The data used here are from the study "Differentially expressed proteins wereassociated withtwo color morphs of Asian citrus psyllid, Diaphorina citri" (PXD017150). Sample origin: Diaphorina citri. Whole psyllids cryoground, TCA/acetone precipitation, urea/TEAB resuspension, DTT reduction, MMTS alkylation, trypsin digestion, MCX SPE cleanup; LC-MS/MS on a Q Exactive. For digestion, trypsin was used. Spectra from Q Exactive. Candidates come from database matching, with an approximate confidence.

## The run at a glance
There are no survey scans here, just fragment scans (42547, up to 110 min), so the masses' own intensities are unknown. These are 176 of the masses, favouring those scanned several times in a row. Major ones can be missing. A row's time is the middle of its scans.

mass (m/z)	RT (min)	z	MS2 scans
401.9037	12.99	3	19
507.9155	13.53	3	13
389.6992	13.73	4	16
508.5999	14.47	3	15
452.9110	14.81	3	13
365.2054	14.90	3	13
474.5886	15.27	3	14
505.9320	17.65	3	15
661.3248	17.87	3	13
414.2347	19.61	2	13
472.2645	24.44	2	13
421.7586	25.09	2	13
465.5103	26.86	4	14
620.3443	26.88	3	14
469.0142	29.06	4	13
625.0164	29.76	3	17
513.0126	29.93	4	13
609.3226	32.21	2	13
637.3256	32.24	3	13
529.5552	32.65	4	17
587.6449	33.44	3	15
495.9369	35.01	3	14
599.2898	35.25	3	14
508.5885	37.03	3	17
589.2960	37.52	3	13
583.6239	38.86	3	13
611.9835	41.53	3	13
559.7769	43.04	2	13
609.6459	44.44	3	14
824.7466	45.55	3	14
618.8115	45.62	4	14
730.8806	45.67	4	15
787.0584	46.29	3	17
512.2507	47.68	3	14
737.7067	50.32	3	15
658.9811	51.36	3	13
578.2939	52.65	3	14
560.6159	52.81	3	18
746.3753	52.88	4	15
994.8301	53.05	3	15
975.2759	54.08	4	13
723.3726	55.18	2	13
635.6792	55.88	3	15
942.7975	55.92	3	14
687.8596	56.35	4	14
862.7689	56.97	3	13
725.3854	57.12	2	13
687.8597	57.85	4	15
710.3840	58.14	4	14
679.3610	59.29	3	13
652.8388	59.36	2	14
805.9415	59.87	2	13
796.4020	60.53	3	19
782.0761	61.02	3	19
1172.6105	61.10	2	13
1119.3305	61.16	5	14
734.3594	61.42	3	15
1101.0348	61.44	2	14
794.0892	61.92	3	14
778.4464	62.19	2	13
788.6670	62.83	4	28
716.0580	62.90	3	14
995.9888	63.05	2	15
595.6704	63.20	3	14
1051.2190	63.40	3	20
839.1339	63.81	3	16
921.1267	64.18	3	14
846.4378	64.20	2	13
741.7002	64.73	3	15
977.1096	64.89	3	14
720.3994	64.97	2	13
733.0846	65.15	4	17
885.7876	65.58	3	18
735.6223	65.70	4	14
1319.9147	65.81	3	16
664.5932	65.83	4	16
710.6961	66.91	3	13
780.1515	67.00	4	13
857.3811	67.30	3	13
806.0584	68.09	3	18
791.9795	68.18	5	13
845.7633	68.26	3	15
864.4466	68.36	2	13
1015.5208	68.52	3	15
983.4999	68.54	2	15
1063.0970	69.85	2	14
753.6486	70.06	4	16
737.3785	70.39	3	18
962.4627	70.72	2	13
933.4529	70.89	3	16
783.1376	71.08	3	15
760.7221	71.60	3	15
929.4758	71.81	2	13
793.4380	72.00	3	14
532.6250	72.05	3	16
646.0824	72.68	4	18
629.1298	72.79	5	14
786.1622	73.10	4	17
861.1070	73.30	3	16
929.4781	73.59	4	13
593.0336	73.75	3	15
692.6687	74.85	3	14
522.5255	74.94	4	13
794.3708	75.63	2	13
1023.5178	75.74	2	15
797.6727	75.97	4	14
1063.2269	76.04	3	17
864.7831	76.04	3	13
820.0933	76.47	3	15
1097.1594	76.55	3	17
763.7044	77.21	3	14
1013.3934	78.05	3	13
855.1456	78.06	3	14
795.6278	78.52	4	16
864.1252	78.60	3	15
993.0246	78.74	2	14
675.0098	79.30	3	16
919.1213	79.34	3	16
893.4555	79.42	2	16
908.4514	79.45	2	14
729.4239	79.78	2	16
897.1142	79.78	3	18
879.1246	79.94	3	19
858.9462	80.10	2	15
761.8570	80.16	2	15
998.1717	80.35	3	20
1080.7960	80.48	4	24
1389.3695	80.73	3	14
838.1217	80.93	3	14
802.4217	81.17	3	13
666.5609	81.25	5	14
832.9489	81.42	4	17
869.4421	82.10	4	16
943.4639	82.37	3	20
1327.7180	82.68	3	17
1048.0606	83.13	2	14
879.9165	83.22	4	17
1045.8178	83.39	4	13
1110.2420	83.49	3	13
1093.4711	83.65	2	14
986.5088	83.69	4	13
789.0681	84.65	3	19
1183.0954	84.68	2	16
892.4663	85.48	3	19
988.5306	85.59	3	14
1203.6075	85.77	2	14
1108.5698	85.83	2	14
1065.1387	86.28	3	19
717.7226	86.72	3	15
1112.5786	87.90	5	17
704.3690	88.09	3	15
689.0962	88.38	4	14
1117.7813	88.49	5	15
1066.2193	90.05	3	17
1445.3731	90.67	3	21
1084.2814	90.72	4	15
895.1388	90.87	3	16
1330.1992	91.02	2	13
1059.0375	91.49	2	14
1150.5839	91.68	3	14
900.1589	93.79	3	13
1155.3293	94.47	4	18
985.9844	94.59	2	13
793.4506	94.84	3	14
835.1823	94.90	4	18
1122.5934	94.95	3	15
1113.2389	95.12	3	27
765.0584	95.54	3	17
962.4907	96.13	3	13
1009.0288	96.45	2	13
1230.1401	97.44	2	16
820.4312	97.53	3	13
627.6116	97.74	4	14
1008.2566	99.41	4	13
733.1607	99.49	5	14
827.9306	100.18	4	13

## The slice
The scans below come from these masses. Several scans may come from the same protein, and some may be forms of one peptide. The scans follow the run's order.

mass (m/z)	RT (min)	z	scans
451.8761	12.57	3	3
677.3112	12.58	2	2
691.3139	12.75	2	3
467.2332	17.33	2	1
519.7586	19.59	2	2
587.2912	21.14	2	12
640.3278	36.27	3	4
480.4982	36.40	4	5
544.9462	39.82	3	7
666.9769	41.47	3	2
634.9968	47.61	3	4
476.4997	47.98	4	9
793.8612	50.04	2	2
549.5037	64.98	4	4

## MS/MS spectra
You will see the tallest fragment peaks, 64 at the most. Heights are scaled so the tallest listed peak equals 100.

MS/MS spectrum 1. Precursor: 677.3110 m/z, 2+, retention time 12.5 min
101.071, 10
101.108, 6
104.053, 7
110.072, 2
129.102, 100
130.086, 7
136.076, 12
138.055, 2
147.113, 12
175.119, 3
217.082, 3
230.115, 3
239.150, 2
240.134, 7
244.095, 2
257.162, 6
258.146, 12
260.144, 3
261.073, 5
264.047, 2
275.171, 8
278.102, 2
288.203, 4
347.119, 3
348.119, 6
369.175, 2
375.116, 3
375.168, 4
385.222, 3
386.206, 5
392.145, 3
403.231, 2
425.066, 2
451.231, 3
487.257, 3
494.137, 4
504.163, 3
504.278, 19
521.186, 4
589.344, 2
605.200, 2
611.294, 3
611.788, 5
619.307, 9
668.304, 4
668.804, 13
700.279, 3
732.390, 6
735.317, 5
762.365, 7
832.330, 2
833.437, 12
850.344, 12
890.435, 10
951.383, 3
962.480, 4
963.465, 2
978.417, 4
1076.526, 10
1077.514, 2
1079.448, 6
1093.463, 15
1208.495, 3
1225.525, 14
Marked peaks:
129.10: y1-H2O
504.28: y4
1225.53: y10
668.80: parent-NH3^2
850.34: b7
258.15: y2-NH3
833.44: y7
147.11: y1
101.07: imm(Q)
1076.53: y9
619.31: y5
275.17: y2
130.09: y1-NH3
101.11: a1
732.39: y6
257.16: y2-H2O
1079.45: b9
261.07: b2-NH3
735.32: b6
386.21: y3-NH3
668.30: parent-H2O^2
962.48: y8
521.19: b4
494.14: int C(mmts)NET
504.16: b4-NH3
951.38: b8
385.22: y3-H2O
217.08: int DT
1208.50: y10-NH3
230.12: int TQ
392.15: b3
487.26: y4-NH3
375.12: b3-NH3
278.10: b2
264.05: int C(mmts)N
832.33: b7-H2O
244.10: int NE
605.20: b5-NH3
403.23: y3
Possible peptides:
1. KC(mmts)NETLDTQQK, 99%
Protein: Myosin heavy chain, muscle-like isoform X2 (LOC103524328, A0A3Q0JLG5)

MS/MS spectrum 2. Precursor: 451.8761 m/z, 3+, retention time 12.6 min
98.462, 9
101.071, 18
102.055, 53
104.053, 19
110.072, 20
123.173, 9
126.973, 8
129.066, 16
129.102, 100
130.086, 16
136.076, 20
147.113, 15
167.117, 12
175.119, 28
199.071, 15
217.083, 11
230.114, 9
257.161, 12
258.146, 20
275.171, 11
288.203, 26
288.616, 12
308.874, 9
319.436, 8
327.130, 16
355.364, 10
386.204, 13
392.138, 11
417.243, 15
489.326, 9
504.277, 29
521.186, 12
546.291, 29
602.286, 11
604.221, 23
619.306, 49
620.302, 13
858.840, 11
The same neutral mass as scan 1, in a different charge state and at about the same time. The peaks in common include scan 1's b3, b4, y1, y2, y4 and y5.
Marked peaks:
129.10: y1-H2O
102.06: imm(E)
619.31: y5
504.28: y4
604.22: b5-H2O
258.15: y2-NH3
101.07: imm(Q)
130.09: y1-NH3
147.11: y1
386.20: y3-NH3
521.19: b4
257.16: y2-H2O
392.14: b3
275.17: y2
602.29: y5-NH3
Possible peptides:
1. KC(mmts)NETLDTQQK, 99%
Protein: Myosin heavy chain, muscle-like isoform X2 (LOC103524328, A0A3Q0JLG5)

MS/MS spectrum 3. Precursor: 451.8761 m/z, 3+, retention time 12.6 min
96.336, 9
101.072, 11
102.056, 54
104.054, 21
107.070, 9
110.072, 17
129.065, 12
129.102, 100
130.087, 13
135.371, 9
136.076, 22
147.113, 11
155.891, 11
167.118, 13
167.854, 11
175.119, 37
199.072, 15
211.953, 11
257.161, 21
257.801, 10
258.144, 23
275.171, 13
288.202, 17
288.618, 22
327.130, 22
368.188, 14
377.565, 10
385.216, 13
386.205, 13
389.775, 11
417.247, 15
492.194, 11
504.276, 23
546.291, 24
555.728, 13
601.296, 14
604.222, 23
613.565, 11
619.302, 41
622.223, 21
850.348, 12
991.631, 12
The same precursor as scan 2 and at about the same time. Recurring here: scan 2's y1, y2, y4 and y5.
Marked peaks:
129.10: y1-H2O
102.06: imm(E)
619.30: y5
604.22: b5-H2O
504.28: y4
258.14: y2-NH3
257.16: y2-H2O
601.30: y5-H2O
130.09: y1-NH3
275.17: y2
386.21: y3-NH3
385.22: y3-H2O
850.35: b7
147.11: y1
101.07: imm(Q)
Possible peptides:
1. KC(mmts)NETLDTQQK, 99%
Protein: Myosin heavy chain, muscle-like isoform X2 (LOC103524328, A0A3Q0JLG5)

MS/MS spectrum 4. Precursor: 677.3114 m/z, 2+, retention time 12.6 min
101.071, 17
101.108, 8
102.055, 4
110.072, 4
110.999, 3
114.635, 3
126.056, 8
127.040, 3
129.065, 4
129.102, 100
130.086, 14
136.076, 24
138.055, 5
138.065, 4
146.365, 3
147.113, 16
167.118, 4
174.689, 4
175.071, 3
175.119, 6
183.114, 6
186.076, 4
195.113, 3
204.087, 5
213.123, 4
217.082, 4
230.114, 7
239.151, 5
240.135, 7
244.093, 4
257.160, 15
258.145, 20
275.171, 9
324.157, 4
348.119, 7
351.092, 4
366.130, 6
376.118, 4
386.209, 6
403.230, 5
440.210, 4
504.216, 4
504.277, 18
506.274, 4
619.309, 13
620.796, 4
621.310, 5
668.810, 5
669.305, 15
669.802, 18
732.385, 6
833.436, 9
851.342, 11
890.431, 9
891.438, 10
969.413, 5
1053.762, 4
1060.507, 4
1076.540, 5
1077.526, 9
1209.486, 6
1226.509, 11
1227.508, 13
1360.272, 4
Same precursor as scan 1 and at about the same time. Recurring here: that scan's y1, y2, y3, y4, y5, y6 and y7.
Marked peaks:
129.10: y1-H2O
258.15: y2-NH3
504.28: y4
101.07: imm(Q)
147.11: y1
257.16: y2-H2O
130.09: y1-NH3
619.31: y5
275.17: y2
833.44: y7
101.11: a1
386.21: y3-NH3
732.39: y6
403.23: y3
102.06: imm(E)
Possible peptides:
1. KC(mmts)NETLDTQQK, 99%
Protein: Myosin heavy chain, muscle-like isoform X2 (LOC103524328, A0A3Q0JLG5)

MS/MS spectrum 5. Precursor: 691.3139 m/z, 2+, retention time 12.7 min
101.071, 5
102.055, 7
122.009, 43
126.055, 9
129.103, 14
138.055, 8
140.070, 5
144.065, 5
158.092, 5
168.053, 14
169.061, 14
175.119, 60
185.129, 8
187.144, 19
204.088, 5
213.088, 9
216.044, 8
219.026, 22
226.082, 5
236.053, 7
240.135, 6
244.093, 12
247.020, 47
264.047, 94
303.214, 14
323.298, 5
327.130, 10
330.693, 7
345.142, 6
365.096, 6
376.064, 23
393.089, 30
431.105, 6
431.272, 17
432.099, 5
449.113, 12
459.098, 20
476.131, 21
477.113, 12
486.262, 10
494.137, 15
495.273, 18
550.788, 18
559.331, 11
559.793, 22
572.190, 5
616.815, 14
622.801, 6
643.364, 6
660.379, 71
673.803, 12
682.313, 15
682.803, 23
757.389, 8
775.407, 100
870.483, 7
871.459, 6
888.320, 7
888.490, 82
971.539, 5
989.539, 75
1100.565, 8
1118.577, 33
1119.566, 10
Marked peaks:
775.41: y6
264.05: b2
888.49: y7
989.54: y8
660.38: y5
175.12: y1
247.02: b2-NH3
122.01: a1
1118.58: y9
393.09: b3
376.06: b3-NH3
682.80: parent-NH3^2
559.79: y9^2
476.13: b4-H2O
550.79: y9-H2O^2
495.27: y8^2
431.27: y3
682.31: parent-H2O^2
494.14: b4
616.82: y10^2
303.21: y2
477.11: b4-NH3
244.09: int NE
559.33: y4
486.26: y8-H2O^2
327.13: int NET-H2O
757.39: y6-H2O
1100.57: y9-H2O
330.69: y5^2
870.48: y7-H2O
102.06: imm(E)
236.05: a2
871.46: y7-NH3
345.14: int NET
365.10: a3
226.08: int NE-H2O
158.09: y1-NH3
101.07: imm(Q)
Possible peptides:
1. C(mmts)NETLDTQQKR, 99%
Protein: Myosin heavy chain, muscle-like isoform X2 (LOC103524328, A0A3Q0JLG5)

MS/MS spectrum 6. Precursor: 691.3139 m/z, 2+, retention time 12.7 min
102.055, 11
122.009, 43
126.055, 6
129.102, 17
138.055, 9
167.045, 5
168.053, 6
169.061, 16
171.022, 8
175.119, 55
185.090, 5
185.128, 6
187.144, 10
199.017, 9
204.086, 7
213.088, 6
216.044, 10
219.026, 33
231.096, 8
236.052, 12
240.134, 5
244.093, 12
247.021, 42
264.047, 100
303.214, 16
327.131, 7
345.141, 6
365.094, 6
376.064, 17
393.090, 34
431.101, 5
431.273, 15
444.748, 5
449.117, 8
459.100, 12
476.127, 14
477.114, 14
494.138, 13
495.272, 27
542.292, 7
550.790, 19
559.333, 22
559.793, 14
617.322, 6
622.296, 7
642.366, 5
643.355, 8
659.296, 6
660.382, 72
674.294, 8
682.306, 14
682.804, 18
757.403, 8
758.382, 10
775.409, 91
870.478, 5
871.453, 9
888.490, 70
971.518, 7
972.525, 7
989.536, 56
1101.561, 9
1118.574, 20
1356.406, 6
Same precursor as scan 5 and at about the same time. The peaks in common include that scan's y4, y5, y6, y7, y8, y8^2, y9 and y9^2.
Marked peaks:
264.05: b2
775.41: y6
660.38: y5
888.49: y7
989.54: y8
175.12: y1
122.01: a1
247.02: b2-NH3
393.09: b3
495.27: y8^2
559.33: y4
1118.57: y9
550.79: y9-H2O^2
682.80: parent-NH3^2
376.06: b3-NH3
303.21: y2
431.27: y3
476.13: b4-H2O
682.31: parent-H2O^2
477.11: b4-NH3
559.79: y9^2
494.14: b4
244.09: int NE
236.05: a2
102.06: imm(E)
758.38: y6-NH3
1101.56: y9-NH3
643.36: y5-NH3
231.10: int ET
757.40: y6-H2O
327.13: int NET-H2O
213.09: int ET-H2O
345.14: int NET
365.09: a3
642.37: y5-H2O
444.75: y7^2
870.48: y7-H2O
Possible peptides:
1. C(mmts)NETLDTQQKR, 99%
Protein: Myosin heavy chain, muscle-like isoform X2 (LOC103524328, A0A3Q0JLG5)

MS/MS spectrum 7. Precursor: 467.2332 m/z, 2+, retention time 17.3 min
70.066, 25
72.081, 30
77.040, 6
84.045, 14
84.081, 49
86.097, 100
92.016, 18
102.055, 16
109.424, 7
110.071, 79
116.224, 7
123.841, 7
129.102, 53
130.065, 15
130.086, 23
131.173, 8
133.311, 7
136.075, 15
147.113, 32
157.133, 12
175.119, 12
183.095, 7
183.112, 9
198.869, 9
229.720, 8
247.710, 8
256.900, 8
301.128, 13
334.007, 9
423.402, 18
Marked peaks: none made
Possible peptides: unknown

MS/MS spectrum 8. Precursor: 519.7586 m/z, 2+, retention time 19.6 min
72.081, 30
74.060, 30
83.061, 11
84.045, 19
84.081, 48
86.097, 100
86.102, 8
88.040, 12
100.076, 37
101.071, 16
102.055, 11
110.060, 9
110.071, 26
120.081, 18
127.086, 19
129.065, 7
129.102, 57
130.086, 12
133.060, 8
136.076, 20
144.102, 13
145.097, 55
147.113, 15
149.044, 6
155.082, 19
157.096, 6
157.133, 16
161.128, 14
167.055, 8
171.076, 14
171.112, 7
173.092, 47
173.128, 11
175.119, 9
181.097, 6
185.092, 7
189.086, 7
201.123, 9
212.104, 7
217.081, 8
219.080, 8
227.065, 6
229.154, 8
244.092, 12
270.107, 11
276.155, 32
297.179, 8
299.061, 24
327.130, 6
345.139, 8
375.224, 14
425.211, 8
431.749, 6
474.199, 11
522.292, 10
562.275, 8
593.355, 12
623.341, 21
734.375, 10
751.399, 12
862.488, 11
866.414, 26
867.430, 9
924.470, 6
Marked peaks: none made
Possible peptides: none found

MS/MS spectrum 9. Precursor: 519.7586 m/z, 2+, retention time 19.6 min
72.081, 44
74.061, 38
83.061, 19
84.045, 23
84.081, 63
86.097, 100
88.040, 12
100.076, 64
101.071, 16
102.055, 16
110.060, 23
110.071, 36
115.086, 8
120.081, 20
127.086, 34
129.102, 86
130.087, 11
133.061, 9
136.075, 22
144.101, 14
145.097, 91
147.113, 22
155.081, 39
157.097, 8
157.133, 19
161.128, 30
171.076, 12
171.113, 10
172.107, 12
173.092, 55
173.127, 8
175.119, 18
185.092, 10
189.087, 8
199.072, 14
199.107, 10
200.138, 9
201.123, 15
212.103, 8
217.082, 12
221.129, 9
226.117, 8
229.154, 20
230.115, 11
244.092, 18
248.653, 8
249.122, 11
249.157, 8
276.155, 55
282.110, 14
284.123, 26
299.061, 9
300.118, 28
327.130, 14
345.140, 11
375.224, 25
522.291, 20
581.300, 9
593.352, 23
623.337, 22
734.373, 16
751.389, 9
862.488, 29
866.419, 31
Marked peaks: none made
Possible peptides: unassigned

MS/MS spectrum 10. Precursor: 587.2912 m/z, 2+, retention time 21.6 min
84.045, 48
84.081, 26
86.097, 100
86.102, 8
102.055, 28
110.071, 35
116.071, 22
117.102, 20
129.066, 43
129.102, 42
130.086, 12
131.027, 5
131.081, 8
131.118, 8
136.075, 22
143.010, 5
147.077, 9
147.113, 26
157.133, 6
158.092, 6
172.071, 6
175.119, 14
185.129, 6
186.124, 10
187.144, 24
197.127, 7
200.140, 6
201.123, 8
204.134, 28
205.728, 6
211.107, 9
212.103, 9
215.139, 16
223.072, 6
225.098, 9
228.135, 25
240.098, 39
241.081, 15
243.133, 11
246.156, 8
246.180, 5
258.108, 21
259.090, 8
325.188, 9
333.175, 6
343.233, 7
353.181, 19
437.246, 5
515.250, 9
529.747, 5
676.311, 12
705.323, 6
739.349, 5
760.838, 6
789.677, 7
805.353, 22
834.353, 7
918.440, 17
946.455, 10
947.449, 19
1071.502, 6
Marked peaks: none made
Possible peptides: no reliable match

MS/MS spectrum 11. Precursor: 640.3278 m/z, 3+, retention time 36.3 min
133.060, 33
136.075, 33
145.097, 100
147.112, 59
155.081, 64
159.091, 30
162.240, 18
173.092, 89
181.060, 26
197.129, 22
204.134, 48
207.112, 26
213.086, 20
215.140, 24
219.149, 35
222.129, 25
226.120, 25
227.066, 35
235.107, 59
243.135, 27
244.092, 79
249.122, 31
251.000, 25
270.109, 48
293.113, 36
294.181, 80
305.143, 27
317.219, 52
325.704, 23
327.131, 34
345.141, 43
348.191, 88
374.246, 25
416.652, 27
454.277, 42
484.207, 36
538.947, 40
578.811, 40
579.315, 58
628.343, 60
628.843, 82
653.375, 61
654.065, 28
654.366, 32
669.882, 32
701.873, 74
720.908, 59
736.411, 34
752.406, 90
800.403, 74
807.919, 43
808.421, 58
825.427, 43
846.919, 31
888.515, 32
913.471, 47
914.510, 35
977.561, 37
Marked peaks:
145.10: a2
752.41: y13^2
173.09: b2
348.19: int TFV
628.84: y11^2 M+1
800.40: y7
701.87: y12^2
155.08: b2-H2O
653.38: y6
628.34: y11^2
147.11: y1
808.42: y14-NH3^2 M+1
317.22: y3
204.13: y2
270.11: b3-H2O
807.92: y14-NH3^2
345.14: int TDQ
454.28: y4
578.81: y10^2
736.41: y7-CH4SO
327.13: int TDQ-H2O
669.88: y12-CH4SO^2
Possible peptides:
1. ATDQTFVDKLM(ox)AQHLGK, 99%
Protein: Myosin heavy chain, muscle-like isoform X2 (LOC103524328, A0A3Q0JLG5)

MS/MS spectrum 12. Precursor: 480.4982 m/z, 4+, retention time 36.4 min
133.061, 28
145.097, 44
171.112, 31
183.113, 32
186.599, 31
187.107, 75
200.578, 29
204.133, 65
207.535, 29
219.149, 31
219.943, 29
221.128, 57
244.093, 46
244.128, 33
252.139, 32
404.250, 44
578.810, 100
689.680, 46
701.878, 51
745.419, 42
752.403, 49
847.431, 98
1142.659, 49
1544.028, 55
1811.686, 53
The same neutral mass as scan 11, in a different charge state and at about the same time. Recurring here: that scan's y2, y10^2, y12^2 and y13^2.
Marked peaks:
578.81: y10^2
187.11: y2-NH3
204.13: y2
701.88: y12^2
752.40: y13^2
145.10: a2
Possible peptides:
1. ATDQTFVDKLM(ox)AQHLGK, 90%
Protein: Myosin heavy chain, muscle-like isoform X2 (LOC103524328, A0A3Q0JLG5)

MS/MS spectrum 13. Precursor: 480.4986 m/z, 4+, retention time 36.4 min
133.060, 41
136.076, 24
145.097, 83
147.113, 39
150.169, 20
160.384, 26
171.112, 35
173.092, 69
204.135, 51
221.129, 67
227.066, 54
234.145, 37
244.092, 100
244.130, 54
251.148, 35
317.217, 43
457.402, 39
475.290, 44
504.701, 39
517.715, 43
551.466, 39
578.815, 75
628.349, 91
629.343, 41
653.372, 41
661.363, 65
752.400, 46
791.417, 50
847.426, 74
The same precursor as scan 12 and at about the same time. Shared peaks include scan 12's y2, y10^2 and y13^2.
Marked peaks:
628.35: y11^2
145.10: a2
578.82: y10^2
173.09: b2
204.14: y2
752.40: y13^2
317.22: y3
653.37: y6
147.11: y1
Possible peptides:
1. ATDQTFVDKLM(ox)AQHLGK, 99%
Protein: Myosin heavy chain, muscle-like isoform X2 (LOC103524328, A0A3Q0JLG5)

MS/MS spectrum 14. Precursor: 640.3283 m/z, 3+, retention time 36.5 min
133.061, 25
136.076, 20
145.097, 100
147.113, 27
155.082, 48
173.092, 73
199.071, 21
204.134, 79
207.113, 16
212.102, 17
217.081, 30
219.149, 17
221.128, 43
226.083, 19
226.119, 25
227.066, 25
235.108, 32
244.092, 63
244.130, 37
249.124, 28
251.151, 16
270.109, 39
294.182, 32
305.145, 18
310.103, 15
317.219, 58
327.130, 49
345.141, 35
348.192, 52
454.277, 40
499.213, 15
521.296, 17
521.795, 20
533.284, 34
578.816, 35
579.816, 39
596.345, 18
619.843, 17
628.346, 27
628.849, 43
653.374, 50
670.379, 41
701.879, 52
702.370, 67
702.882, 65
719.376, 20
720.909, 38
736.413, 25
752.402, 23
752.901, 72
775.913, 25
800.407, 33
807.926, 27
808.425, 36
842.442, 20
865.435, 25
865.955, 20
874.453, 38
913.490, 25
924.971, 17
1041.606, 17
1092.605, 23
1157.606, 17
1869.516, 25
Same neutral mass as scan 12, in a different charge state and at about the same time. Recurring here: that scan's y2, y10^2, y12^2 and y13^2.
Marked peaks:
145.10: a2
204.13: y2
173.09: b2
317.22: y3
701.88: y12^2
348.19: int TFV
653.37: y6
327.13: int TDQ-H2O
155.08: b2-H2O
454.28: y4
270.11: b3-H2O
808.43: y14-NH3^2 M+1
578.82: y10^2
345.14: int TDQ
800.41: y7
807.93: y14-NH3^2
147.11: y1
628.35: y11^2
736.41: y7-CH4SO
865.44: y15-NH3^2
913.49: y8
752.40: y13^2
521.80: y9^2 M+1
596.35: y11-CH4SO^2
521.30: y9^2
499.21: b5-H2O
Possible peptides:
1. ATDQTFVDKLM(ox)AQHLGK, 99%
Protein: Myosin heavy chain, muscle-like isoform X2 (LOC103524328, A0A3Q0JLG5)

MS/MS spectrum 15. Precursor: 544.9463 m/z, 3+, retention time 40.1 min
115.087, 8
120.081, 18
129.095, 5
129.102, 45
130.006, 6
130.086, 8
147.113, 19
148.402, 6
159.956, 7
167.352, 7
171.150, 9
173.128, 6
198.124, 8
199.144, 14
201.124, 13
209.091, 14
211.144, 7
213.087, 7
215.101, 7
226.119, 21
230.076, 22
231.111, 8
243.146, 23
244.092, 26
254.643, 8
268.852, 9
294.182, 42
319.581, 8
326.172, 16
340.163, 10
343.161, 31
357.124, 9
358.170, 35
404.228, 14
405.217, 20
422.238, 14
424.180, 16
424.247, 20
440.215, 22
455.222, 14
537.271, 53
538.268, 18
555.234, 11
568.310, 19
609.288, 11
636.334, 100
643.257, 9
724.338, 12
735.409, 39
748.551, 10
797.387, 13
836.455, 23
Marked peaks:
636.33: y5
537.27: y4
129.10: y1-H2O
294.18: y2
735.41: y6
358.17: b3
343.16: int LND
244.09: int DQ
836.46: y7
243.15: b2
230.08: int ND
440.22: int DPLN
226.12: b2-NH3
405.22: y3-NH3
147.11: y1
568.31: b5
120.08: imm(F)
326.17: int DPL
422.24: y3
455.22: b4
199.14: int VV
404.23: y3-H2O
797.39: b7
201.12: int TV
340.16: b3-H2O
171.15: int VV-CO
130.09: y1-NH3
211.14: int PL
213.09: int DP
215.10: int VD
173.13: int TV-CO
Possible peptides:
1. NKDPLNDTVVDQFK, 99%
Protein: Myosin heavy chain, muscle-like isoform X2 (LOC103524328, A0A3Q0JLG5)

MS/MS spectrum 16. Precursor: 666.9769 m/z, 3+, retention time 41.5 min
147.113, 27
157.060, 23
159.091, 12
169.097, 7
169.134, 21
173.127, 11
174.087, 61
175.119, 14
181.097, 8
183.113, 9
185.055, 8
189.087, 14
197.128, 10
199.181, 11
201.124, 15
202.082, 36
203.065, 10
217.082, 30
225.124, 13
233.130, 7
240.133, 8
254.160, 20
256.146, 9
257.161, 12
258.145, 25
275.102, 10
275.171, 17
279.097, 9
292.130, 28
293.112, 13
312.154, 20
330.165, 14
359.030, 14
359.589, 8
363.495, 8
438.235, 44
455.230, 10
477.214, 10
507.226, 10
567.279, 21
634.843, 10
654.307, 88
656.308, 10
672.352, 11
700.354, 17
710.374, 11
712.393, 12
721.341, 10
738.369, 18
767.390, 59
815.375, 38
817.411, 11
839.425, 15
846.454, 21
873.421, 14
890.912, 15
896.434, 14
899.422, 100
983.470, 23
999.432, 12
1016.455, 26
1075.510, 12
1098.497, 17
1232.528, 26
Marked peaks: none made
Possible peptides: unassigned

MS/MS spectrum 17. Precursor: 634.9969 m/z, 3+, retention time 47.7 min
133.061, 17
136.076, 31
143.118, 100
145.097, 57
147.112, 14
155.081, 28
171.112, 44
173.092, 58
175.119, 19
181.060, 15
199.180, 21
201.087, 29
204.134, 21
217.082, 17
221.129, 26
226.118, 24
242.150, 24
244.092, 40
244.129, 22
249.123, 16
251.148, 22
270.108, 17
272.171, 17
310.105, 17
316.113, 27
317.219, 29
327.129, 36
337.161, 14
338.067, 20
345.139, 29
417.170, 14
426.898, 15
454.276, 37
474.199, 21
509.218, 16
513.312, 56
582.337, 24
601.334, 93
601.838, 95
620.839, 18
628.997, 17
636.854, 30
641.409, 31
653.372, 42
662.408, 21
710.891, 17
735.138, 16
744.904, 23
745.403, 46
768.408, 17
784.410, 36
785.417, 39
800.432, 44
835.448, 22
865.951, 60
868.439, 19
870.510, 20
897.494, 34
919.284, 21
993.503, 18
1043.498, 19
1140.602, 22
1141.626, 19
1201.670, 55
Relative to scan 11, this peptide measures about 15.99 Da lighter. The peaks in common include scan 11's b2, y1, y2, y3, y4 and y6. Shifted by that mass: that scan's y7 to 784.41.
Marked peaks:
865.95: y15^2
173.09: b2
145.10: a2
653.37: y6
454.28: y4
327.13: int TDQ-H2O
784.41: y7
897.49: y8
345.14: int TDQ
317.22: y3
155.08: b2-H2O
582.34: y5
1140.60: y10
204.13: y2
629.00: parent-H2O^3
270.11: b3-H2O
147.11: y1
337.16: int AQH
Possible peptides:
1. ATDQTFVDKLMAQHLGK, 99%
Protein: Myosin heavy chain, muscle-like isoform X2 (LOC103524328, A0A3Q0JLG5)

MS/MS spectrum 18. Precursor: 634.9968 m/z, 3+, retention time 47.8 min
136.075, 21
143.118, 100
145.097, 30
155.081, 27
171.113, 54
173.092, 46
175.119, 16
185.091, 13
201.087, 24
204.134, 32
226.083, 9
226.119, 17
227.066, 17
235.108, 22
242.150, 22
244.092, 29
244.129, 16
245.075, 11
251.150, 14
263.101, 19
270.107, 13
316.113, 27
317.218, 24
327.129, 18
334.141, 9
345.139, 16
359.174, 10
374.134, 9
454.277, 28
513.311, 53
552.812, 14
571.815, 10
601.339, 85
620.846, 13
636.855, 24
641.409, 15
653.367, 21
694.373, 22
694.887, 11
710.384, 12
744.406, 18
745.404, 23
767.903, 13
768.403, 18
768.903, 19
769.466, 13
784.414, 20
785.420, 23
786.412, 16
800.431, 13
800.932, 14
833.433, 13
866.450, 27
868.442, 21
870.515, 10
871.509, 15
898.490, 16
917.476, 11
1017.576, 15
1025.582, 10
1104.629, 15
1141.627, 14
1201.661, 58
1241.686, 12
The same precursor as scan 17 and at about the same time. Recurring here: scan 17's b2, y2, y3, y4, y6 and y7.
Marked peaks:
173.09: b2
204.13: y2
145.10: a2
454.28: y4
155.08: b2-H2O
317.22: y3
653.37: y6
784.41: y7
744.41: y13^2
270.11: b3-H2O
Possible peptides:
1. ATDQTFVDKLMAQHLGK, 99%
Protein: Myosin heavy chain, muscle-like isoform X2 (LOC103524328, A0A3Q0JLG5)

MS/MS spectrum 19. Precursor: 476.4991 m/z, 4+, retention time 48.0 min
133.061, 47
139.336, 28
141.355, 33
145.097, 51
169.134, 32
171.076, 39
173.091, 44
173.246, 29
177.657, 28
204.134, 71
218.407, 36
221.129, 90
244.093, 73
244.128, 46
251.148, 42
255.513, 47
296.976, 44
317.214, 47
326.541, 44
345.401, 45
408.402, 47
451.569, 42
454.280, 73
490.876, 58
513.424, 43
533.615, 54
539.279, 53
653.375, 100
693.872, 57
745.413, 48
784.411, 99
The same neutral mass as scan 18, in a different charge state and at about the same time. Recurring here: that scan's b2, y2, y3, y4, y6 and y7.
Marked peaks:
653.38: y6
784.41: y7
454.28: y4
204.13: y2
693.87: y12^2
145.10: a2
317.21: y3
173.09: b2
Possible peptides:
1. ATDQTFVDKLMAQHLGK, 90%
Protein: Myosin heavy chain, muscle-like isoform X2 (LOC103524328, A0A3Q0JLG5)

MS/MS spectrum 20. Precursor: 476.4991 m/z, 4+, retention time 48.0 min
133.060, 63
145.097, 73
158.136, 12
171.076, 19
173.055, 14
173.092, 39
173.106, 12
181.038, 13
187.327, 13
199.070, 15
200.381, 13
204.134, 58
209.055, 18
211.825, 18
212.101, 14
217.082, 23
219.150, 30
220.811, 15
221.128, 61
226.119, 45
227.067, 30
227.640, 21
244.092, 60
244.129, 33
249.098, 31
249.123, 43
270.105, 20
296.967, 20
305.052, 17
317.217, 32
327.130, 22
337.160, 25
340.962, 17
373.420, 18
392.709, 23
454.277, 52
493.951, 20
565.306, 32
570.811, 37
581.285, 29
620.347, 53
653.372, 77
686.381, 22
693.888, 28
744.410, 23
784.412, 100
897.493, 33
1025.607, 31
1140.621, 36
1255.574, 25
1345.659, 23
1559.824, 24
The same precursor as scan 19 and at about the same time. Shared peaks include that scan's b2, y2, y3, y4, y6, y7 and y12^2.
Marked peaks:
784.41: y7
653.37: y6
145.10: a2
221.13: int TF-CO
244.09: int DQ
204.13: y2
620.35: y11^2
454.28: y4
249.12: int TF
173.09: b2
570.81: y10^2
1140.62: y10
244.13: int DK
897.49: y8
317.22: y3
565.31: y5-NH3
1025.61: y9
693.89: y12^2
337.16: int AQH
392.71: y7^2
744.41: y13^2
217.08: int TD
227.64: y4^2
270.11: b3-H2O
199.07: int TD-H2O
Possible peptides:
1. ATDQTFVDKLMAQHLGK, 99%
Protein: Myosin heavy chain, muscle-like isoform X2 (LOC103524328, A0A3Q0JLG5)

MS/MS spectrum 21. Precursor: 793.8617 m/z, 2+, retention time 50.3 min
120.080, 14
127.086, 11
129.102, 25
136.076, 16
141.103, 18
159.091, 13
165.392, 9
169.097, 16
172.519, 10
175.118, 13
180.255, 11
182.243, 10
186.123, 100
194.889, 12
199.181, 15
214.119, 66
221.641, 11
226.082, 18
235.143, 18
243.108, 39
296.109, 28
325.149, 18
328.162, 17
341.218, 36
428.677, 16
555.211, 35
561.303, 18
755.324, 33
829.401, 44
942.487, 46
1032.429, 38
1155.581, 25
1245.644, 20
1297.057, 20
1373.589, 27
Marked peaks:
186.12: a2
214.12: b2
243.11: int NQ
1032.43: y9
555.21: y5
755.32: y7
296.11: y2
1373.59: y12
129.10: y1-H2O
328.16: b3
136.08: imm(Y)
Possible peptides:
1. NVNQVNYSIGAMC(mmts)K, 90%
Protein: Myosin heavy chain, muscle-like isoform X2 (LOC103524328, A0A3Q0JLG5)

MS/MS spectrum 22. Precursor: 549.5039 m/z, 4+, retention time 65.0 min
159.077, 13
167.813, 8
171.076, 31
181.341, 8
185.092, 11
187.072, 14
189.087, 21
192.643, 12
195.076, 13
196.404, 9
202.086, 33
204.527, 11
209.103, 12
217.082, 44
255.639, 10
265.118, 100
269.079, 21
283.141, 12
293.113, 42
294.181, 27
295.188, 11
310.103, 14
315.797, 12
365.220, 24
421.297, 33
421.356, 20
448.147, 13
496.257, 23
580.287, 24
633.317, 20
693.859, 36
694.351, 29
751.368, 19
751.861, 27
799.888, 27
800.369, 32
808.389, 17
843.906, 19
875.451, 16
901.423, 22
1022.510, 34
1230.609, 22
Marked peaks: none made
Possible peptides: unknown

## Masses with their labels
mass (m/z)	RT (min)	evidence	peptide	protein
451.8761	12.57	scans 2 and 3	KC(mmts)NETLDTQQK	Myosin heavy chain, muscle-like isoform X2 (A0A3Q0JLG5)
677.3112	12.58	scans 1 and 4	KC(mmts)NETLDTQQK	Myosin heavy chain, muscle-like isoform X2 (A0A3Q0JLG5)
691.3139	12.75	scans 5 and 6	C(mmts)NETLDTQQKR	Myosin heavy chain, muscle-like isoform X2 (A0A3Q0JLG5)
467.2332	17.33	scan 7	not assigned	-
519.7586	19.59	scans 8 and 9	not assigned	-
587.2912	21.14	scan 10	not assigned	-
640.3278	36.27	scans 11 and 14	ATDQTFVDKLM(ox)AQHLGK	Myosin heavy chain, muscle-like isoform X2 (A0A3Q0JLG5)
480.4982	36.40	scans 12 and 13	ATDQTFVDKLM(ox)AQHLGK	Myosin heavy chain, muscle-like isoform X2 (A0A3Q0JLG5)
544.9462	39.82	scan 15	NKDPLNDTVVDQFK	Myosin heavy chain, muscle-like isoform X2 (A0A3Q0JLG5)
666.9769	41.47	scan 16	not assigned	-
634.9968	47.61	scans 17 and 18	ATDQTFVDKLMAQHLGK	Myosin heavy chain, muscle-like isoform X2 (A0A3Q0JLG5)
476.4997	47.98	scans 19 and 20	ATDQTFVDKLMAQHLGK	Myosin heavy chain, muscle-like isoform X2 (A0A3Q0JLG5)
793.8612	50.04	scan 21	NVNQVNYSIGAMC(mmts)K	Myosin heavy chain, muscle-like isoform X2 (A0A3Q0JLG5)
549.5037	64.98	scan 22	not assigned	-

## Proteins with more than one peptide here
- Scans 1, 2, 3, 4, 5, 6, 11, 12, 13, 14, 15, 17, 18, 19, 20 and 21: 5 peptides of Myosin heavy chain, muscle-like isoform X2 (LOC103524328, A0A3Q0JLG5). These scans cover residues 416-429, 442-453, 543-559 and 598-611 of its 642 residues.